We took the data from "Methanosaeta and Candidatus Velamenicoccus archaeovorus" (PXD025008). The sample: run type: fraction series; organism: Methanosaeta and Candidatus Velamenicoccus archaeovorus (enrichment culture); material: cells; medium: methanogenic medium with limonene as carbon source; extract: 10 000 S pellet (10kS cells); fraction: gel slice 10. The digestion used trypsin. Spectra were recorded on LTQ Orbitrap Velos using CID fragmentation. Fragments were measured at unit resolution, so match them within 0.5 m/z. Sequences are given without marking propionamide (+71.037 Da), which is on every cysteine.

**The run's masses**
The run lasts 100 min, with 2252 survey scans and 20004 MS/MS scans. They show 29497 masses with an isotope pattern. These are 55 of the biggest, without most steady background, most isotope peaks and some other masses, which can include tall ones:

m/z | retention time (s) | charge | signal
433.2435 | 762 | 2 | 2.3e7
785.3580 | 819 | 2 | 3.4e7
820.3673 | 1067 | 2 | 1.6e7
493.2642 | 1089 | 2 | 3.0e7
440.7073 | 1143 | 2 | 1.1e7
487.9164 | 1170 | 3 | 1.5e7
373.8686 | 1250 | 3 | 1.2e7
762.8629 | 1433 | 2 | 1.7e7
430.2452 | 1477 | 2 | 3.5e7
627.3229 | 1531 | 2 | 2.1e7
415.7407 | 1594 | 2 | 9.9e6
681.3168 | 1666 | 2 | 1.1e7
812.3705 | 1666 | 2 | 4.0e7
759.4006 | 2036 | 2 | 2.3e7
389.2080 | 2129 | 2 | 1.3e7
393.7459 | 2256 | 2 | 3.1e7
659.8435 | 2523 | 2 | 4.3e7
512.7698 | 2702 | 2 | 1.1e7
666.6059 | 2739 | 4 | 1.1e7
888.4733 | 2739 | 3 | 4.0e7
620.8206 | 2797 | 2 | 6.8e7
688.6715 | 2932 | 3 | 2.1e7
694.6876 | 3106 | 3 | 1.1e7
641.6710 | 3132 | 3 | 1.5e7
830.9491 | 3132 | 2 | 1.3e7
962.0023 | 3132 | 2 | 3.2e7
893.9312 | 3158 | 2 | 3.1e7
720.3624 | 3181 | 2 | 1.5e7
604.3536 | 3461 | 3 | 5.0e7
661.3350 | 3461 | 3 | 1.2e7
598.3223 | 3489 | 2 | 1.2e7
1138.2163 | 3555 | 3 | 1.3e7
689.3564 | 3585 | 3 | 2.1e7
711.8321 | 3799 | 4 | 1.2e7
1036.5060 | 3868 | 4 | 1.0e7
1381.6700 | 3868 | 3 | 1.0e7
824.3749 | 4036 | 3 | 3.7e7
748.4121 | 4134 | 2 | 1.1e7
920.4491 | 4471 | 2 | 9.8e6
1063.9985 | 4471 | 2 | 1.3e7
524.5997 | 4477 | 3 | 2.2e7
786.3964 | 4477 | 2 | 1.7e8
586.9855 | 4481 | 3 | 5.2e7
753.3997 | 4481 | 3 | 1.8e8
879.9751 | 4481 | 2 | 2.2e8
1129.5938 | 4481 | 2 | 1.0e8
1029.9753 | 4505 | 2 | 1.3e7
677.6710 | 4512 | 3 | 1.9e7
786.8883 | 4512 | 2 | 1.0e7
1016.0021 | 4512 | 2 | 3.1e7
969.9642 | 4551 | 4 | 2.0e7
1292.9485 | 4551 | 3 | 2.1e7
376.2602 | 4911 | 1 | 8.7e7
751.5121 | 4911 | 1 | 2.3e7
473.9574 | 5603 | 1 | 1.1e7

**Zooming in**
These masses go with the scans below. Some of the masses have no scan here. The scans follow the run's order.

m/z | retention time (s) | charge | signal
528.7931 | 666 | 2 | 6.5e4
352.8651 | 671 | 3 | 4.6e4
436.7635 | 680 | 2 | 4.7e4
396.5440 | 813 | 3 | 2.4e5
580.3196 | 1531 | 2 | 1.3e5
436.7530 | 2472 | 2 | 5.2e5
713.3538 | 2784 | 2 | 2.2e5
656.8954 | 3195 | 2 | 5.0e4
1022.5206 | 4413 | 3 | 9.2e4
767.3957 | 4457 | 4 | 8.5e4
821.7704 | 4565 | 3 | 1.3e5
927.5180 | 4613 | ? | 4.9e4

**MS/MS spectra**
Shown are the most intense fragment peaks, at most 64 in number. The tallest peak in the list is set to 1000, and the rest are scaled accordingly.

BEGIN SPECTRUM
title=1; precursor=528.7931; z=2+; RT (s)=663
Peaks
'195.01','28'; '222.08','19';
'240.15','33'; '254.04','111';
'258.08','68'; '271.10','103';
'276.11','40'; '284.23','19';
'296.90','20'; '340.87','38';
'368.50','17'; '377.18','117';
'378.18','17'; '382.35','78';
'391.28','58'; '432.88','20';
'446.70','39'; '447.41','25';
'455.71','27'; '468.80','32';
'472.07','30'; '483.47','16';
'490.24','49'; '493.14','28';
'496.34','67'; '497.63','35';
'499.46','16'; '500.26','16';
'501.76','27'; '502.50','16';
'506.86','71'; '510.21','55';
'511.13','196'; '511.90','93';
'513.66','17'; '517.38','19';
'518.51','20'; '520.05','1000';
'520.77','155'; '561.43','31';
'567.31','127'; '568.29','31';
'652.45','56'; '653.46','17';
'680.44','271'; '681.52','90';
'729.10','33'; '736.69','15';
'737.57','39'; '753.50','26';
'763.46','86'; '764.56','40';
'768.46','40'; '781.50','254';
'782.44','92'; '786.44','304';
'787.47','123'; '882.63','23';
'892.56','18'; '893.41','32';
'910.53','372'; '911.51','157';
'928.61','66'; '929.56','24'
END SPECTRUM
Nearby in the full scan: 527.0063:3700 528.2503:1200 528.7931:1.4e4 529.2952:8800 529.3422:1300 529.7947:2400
Marked peaks:
* 276.11 = y2 +EK
* 377.18 = y3 +T
* 490.24 = y4 +L
* 561.43 = y5 +A
* 786.44 = y8 +PGA
* 271.10 = b2 +NR
* 496.34 = b5 +PGA
* 567.31 = b6 +A
* 680.44 = b7 +L
* 781.50 = b8 +T
* 910.53 = b9 +E
* 258.08 = y2-H2O
* 768.46 = y8-H2O
* 254.04 = b2-NH3
* 763.46 = b8-H2O
* 893.41 = b9-NH3
* 652.45 = a7
* 753.50 = a8
* 520.05 = precursor-H2O(2+)
* 520.77 = precursor-NH3(2+)
* 378.18 = y3 13C
* 568.29 = b6 13C
* 681.52 = b7 13C
* 782.44 = b8 13C
* 787.47 = y8 13C
* 911.51 = b9 13C
Best candidate: NRPGAALTEK
Match confidence: firm

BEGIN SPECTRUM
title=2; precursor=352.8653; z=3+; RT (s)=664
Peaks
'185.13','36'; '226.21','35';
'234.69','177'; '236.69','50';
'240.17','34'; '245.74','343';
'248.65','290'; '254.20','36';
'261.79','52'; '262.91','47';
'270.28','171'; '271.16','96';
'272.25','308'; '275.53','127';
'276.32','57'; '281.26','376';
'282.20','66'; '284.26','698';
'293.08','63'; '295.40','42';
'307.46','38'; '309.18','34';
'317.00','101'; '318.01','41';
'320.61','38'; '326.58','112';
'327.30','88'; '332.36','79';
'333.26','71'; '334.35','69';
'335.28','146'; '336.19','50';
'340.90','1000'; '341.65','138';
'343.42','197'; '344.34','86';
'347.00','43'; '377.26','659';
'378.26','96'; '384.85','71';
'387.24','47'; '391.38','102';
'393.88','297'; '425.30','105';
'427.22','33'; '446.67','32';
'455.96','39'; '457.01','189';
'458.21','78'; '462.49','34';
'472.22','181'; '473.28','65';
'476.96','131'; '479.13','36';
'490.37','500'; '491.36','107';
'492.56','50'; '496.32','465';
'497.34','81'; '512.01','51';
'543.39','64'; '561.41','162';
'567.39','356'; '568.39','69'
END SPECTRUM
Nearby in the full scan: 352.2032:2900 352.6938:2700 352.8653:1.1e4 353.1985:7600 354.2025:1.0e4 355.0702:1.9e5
The same neutral mass as scan 1, at another charge and at about the same time. Shared peaks include scan 1's b5, b6, y3, y4 and y5.
Marked peaks:
* 377.26 = y3 +TEK
* 490.37 = y4 +L
* 245.74 = y4(2+)
* 561.41 = y5 +A
* 281.26 = y5(2+)
* 317.00 = y6(2+) +A
* 393.88 = y8(2+) +PG
* 425.30 = b4
* 496.32 = b5 +A
* 248.65 = b5(2+)
* 567.39 = b6 +A
* 284.26 = b6(2+)
* 340.90 = b7(2+) +L
* 391.38 = b8(2+) +T
* 254.20 = b2-NH3
* 378.26 = y3 13C
* 491.36 = y4 13C
* 497.34 = b5 13C
* 568.39 = b6 13C
Best candidate: NRPGAALTEK
Match confidence: firm

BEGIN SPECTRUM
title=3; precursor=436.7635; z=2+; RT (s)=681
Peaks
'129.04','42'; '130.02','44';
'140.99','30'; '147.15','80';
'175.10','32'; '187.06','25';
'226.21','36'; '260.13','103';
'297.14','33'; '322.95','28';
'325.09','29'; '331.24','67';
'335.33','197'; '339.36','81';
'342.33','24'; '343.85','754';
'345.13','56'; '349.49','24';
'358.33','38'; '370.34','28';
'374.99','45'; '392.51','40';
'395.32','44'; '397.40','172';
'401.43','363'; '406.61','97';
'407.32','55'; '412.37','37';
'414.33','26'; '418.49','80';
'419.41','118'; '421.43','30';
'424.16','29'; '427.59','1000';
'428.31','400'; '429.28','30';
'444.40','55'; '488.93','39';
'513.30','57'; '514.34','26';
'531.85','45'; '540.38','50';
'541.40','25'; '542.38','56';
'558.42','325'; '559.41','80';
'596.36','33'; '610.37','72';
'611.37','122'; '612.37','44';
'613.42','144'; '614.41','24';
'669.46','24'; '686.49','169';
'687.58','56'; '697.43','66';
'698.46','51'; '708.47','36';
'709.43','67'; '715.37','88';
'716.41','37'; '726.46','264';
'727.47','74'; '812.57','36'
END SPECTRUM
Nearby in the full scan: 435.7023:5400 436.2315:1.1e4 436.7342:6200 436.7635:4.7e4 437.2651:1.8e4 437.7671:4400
Marked peaks:
* 147.15 = y1 +K
* 260.13 = y2 +I
* 331.24 = y3 +A
* 444.40 = y4 +L
* 558.42 = y5 +N
* 686.49 = y6 +K
* 343.85 = y6(2+)
* 401.43 = y7(2+) +D
* 187.06 = b2 +AD
* 429.28 = b4 +KN
* 542.38 = b5 +L
* 613.42 = b6 +A
* 726.46 = b7 +I
* 540.38 = y5-H2O
* 669.46 = y6-NH3
* 297.14 = b3-H2O
* 596.36 = b6-NH3
* 708.47 = b7-H2O
* 709.43 = b7-NH3
* 427.59 = precursor-H2O(2+)
* 559.41 = y5 13C
* 614.41 = b6 13C
* 687.58 = y6 13C
* 727.47 = b7 13C
Best candidate: ADKNLAIK
Match confidence: firm

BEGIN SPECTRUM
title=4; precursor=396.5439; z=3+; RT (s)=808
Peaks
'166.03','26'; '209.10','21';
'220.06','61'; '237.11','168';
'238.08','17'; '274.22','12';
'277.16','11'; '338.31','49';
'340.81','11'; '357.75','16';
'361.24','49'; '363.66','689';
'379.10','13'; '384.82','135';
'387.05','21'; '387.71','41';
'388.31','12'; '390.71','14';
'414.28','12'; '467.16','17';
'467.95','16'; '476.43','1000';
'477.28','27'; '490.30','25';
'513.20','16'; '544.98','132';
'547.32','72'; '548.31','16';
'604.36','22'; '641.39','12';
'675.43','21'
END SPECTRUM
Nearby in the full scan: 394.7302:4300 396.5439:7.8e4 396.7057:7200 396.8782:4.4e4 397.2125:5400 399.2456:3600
Marked peaks:
* 361.24 = y3 +SVR
* 490.30 = y4 +E
* 547.32 = y5 +G
* 675.43 = y6 +K
* 338.31 = y6(2+)
* 476.43 = y8(2+) +FE
* 544.98 = y9(2+) +H
* 363.66 = y9(3+)
* 237.11 = b2 +VH
* 641.39 = b5 +FEK
* 209.10 = a2
* 548.31 = y5 13C
Best candidate: VHFEKGESVR
Match confidence: firm

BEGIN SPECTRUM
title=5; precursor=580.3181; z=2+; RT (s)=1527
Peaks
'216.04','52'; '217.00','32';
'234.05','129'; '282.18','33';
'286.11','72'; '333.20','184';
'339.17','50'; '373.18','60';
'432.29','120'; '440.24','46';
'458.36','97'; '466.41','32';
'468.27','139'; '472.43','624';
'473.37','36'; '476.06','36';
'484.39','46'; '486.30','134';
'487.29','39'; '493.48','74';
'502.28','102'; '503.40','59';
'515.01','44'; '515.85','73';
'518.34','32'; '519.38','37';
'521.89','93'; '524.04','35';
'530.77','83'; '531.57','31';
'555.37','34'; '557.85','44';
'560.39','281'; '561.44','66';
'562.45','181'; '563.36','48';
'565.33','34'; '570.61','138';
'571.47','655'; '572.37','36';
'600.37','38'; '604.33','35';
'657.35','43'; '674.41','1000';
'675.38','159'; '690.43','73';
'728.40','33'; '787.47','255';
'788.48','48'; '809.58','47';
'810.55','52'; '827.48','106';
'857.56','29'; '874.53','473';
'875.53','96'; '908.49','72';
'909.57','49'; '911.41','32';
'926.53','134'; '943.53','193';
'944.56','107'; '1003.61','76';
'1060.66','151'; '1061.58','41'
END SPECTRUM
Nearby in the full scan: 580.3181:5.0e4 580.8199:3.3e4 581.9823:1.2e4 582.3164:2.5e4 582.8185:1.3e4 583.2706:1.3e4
Marked peaks:
* 234.05 = y2 +SK
* 333.20 = y3 +V
* 432.29 = y4 +V
* 560.39 = y6 +GA
* 674.41 = y7 +N
* 787.47 = y8 +I
* 874.53 = y9 +S
* 1003.61 = y10 +E
* 502.28 = y10(2+)
* 1060.66 = y11 +G
* 530.77 = y11(2+)
* 286.11 = b3 +VGE
* 373.18 = b4 +S
* 486.30 = b5 +I
* 600.37 = b6 +N
* 728.40 = b8 +GA
* 827.48 = b9 +V
* 926.53 = b10 +V
* 857.56 = y9-NH3
* 521.89 = y11-H2O(2+)
* 468.27 = b5-H2O
* 908.49 = b10-H2O
* 458.36 = a5
* 571.47 = precursor-H2O(2+)
* 487.29 = b5 13C
* 561.44 = y6 13C
* 675.38 = y7 13C
* 788.48 = y8 13C
* 875.53 = y9 13C
* 1061.58 = y11 13C
Best candidate: VGESINGAVVSK
Match confidence: firm

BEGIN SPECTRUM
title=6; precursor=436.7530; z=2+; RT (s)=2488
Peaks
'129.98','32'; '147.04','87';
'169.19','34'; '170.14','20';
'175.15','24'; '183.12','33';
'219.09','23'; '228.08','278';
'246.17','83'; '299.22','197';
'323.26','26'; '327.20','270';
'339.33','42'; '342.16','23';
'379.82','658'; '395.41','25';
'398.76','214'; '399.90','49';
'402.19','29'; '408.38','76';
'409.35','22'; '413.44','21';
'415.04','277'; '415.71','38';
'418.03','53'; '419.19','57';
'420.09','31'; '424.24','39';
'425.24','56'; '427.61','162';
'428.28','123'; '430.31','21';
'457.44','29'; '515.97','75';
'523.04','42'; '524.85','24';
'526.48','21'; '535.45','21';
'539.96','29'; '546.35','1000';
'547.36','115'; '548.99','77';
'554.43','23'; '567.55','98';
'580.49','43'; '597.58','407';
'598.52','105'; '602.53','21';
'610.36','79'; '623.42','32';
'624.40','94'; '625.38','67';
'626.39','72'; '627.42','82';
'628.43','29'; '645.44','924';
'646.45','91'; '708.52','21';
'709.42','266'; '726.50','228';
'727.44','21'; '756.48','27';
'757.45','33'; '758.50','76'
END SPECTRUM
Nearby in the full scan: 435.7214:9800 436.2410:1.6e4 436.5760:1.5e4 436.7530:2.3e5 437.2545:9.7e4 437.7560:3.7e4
Marked peaks:
* 147.04 = y1 +K
* 246.17 = y2 +V
* 546.35 = y4 +NW
* 645.44 = y5 +V
* 758.50 = y6 +L
* 379.82 = y6(2+)
* 228.08 = b3 +GGL
* 327.20 = b4 +V
* 627.42 = b6 +NW
* 726.50 = b7 +V
* 424.24 = b5-NH3
* 610.36 = b6-NH3
* 708.52 = b7-H2O
* 709.42 = b7-NH3
* 299.22 = a4
* 427.61 = precursor-H2O(2+)
* 547.36 = y4 13C
* 646.45 = y5 13C
* 727.44 = b7 13C
Best candidate: GGLVNWVK
Match confidence: good

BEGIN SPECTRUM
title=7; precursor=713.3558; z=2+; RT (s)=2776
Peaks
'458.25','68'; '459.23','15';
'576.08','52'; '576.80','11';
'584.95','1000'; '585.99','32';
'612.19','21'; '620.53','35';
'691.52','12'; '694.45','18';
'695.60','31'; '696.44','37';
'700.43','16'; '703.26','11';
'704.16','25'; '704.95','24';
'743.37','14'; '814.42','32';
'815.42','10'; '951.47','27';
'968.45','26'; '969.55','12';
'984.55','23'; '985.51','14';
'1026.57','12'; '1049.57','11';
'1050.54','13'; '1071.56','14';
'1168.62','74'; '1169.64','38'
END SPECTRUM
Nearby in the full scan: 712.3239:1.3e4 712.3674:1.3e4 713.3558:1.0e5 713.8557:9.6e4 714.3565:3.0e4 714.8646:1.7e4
Marked peaks:
* 458.25 = y3 +PWR
* 814.42 = y6 +NNQ
* 984.55 = y8 +GL
* 1168.62 = y10 +PS
* 584.95 = y10(2+)
* 620.53 = y11(2+) +A
* 612.19 = b6
* 968.45 = b9 +NNQ
* 951.47 = b9-NH3
* 459.23 = y3 13C
* 815.42 = y6 13C
* 969.55 = b9 13C
* 985.51 = y8 13C
* 1169.64 = y10 13C
Best candidate: WAPSGLNNQPWR
Match confidence: firm

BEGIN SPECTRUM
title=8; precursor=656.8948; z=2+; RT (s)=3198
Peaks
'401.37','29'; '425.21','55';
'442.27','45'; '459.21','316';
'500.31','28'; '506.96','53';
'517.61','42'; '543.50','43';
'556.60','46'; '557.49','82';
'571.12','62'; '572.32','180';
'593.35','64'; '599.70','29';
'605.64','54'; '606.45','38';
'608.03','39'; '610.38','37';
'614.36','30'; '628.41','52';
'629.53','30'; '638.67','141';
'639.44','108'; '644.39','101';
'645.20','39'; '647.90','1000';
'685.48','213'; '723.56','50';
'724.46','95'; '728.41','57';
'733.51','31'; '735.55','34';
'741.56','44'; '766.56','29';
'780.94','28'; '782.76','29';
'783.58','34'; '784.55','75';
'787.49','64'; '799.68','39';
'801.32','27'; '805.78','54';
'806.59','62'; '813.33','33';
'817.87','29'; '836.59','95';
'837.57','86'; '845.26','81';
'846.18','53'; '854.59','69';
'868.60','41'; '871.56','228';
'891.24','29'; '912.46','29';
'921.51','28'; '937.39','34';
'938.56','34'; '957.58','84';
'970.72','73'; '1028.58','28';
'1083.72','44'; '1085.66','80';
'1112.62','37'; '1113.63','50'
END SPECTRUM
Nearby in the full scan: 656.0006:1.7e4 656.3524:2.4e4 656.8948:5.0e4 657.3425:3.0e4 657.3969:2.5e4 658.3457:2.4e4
Marked peaks:
* 459.21 = y4
* 572.32 = y5 +I
* 685.48 = y6 +I
* 784.55 = y7 +V
* 871.56 = y8 +S
* 970.72 = y9 +V
* 1083.72 = y10 +L
* 628.41 = b6
* 741.56 = b7 +I
* 766.56 = y7-H2O
* 425.21 = b4-NH3
* 610.38 = b6-H2O
* 723.56 = b7-H2O
* 724.46 = b7-NH3
* 836.59 = b8-H2O
* 647.90 = precursor-H2O(2+)
Best candidate: QTLVSVIIPNTK
Match confidence: firm

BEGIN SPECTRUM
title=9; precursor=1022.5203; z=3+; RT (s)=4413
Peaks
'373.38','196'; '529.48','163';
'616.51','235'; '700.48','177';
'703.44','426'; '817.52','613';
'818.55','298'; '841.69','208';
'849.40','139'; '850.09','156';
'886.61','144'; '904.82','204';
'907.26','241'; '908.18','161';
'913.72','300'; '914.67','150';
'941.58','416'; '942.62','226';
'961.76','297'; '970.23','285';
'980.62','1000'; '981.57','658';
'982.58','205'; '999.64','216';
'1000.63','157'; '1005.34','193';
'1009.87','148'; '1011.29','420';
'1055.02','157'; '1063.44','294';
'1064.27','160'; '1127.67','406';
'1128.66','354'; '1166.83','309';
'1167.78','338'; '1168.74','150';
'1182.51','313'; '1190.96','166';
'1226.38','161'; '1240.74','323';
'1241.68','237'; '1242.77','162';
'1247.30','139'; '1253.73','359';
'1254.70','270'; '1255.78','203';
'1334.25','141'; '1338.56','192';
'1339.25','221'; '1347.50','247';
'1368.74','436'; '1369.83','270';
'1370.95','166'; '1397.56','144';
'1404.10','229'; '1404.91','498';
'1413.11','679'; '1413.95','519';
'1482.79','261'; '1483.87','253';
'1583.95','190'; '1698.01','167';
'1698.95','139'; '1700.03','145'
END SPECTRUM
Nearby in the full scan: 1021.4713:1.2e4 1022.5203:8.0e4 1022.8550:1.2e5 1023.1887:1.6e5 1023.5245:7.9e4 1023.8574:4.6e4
Marked peaks:
* 373.38 = y3 +VVR
* 529.48 = y5 +GV
* 616.51 = y6 +S
* 703.44 = y7 +S
* 817.52 = y8 +N
* 980.62 = y9 +Y
* 1166.83 = y10 +W
* 1253.73 = y11 +S
* 1368.74 = y12 +D
* 913.72 = y16(2+)
* 970.23 = y17(2+) +L
* 1063.44 = y18(2+) +W
* 1413.11 = y24(2+)
* 941.58 = b8
* 1127.67 = b9 +W
* 1240.74 = b10 +L
* 1583.95 = b13 +QNT
* 1698.01 = b14 +N
* 907.26 = b15(2+) +D
* 1182.51 = b19(2+)
* 1347.50 = b23(2+)
* 849.40 = y15(2+) or b14(2+)
* 1482.79 = y13 or b12
* 818.55 = y8 13C
* 942.62 = b8 13C
* 981.57 = y9 13C
* 1128.66 = b9 13C
* 1241.68 = b10 13C
* 1254.70 = y11 13C
* 1369.83 = y12 13C
* 1698.95 = b14 13C
Best candidate: LKPQVDLFWLQNTNDSWYNSSGVVVR
Match confidence: firm

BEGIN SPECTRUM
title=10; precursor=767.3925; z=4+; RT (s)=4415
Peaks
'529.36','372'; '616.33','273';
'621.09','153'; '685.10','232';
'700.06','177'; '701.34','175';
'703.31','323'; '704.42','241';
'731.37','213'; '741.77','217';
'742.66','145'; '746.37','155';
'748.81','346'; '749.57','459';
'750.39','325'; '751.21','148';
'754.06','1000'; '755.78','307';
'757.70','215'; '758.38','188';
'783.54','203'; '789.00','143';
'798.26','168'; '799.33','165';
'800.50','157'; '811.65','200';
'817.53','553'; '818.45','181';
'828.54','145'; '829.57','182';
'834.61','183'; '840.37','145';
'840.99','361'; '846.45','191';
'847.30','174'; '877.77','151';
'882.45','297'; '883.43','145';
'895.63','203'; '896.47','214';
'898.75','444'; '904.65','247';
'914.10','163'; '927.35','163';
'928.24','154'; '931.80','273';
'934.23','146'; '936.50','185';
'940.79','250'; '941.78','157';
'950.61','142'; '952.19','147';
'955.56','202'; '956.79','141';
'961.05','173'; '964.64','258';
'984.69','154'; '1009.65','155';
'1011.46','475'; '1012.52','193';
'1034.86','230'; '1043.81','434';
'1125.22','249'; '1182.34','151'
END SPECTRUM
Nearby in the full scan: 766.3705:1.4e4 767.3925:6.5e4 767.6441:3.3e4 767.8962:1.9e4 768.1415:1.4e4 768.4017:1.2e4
Marked peaks:
* 529.36 = y5
* 616.33 = y6 +S
* 703.31 = y7 +S
* 817.53 = y8 +N
* 621.09 = b10(2+)
* 950.61 = b16(2+)
* 1043.81 = b17(2+) +W
* 1125.22 = b18(2+) +Y
* 1182.34 = b19(2+) +N
* 685.10 = b11(2+) or y12(2+)
* 741.77 = y13(2+) or b12(2+)
* 818.45 = y8 13C
Best candidate: LKPQVDLFWLQNTNDSWYNSSGVVVR picked at isotope +1
Match confidence: good

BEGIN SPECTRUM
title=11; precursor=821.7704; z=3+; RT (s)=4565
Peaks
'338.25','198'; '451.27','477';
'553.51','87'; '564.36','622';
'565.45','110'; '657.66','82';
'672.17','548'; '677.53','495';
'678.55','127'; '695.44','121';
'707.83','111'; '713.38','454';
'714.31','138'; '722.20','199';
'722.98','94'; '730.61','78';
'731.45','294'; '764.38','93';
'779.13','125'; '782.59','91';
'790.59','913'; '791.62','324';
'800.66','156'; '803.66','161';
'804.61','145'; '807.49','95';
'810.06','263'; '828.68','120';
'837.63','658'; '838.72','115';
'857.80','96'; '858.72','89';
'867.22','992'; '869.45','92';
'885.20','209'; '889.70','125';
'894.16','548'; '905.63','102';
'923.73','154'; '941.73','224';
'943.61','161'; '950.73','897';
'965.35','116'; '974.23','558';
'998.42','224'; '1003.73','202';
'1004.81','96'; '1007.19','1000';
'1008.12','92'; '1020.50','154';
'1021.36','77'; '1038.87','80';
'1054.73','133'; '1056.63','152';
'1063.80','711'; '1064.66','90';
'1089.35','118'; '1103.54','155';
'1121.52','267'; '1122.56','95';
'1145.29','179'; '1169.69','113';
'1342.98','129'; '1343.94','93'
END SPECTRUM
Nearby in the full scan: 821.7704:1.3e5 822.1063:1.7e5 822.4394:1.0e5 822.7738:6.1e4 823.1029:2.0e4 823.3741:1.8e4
Marked peaks:
* 338.25 = y2 +YR
* 451.27 = y3 +I
* 564.36 = y4 +L
* 677.53 = y5 +L
* 790.59 = y6 +L
* 889.70 = y7 +V
* 1003.73 = y8 +N
* 1342.98 = y11 +PLE
* 672.17 = y11(2+)
* 867.22 = y15(2+)
* 923.73 = y16(2+) +I
* 974.23 = y17(2+) +T
* 1038.87 = y18(2+) +E
* 1089.35 = y19(2+) +T
* 731.45 = b7
* 905.63 = b9 +SS
* 1020.50 = b10 +D
* 1121.52 = b11 +T
* 730.61 = b14(2+) +PLE
* 837.63 = b16(2+) +NV
* 894.16 = b17(2+) +L
* 950.73 = b18(2+) +L
* 1007.19 = b19(2+) +L
* 1063.80 = b20(2+) +I
* 1145.29 = b21(2+) +Y
* 713.38 = b7-H2O
* 1103.54 = b11-H2O
* 779.13 = b15-H2O(2+)
* 828.68 = b16-H2O(2+)
* 885.20 = b17-H2O(2+)
* 941.73 = b18-H2O(2+)
* 1054.73 = b20-H2O(2+)
* 565.45 = y4 13C
* 678.55 = y5 13C
* 714.31 = b7-H2O 13C
* 791.62 = y6 13C
* 1004.81 = y8 13C
* 1021.36 = b10 13C
* 1122.56 = b11 13C
* 1343.94 = y11 13C
Best candidate: ASQTETISSDTPLENVLLLIYR
Match confidence: firm

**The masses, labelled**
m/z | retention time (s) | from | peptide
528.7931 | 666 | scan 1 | NRPGAALTEK
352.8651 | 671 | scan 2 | NRPGAALTEK
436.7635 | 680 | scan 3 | ADKNLAIK
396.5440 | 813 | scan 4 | VHFEKGESVR
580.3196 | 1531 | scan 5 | VGESINGAVVSK
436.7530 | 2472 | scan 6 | GGLVNWVK
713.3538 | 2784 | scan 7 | WAPSGLNNQPWR
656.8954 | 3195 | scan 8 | QTLVSVIIPNTK
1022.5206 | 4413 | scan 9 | LKPQVDLFWLQNTNDSWYNSSGVVVR
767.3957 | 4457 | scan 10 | LKPQVDLFWLQNTNDSWYNSSGVVVR picked at isotope +1
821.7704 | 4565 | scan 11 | ASQTETISSDTPLENVLLLIYR
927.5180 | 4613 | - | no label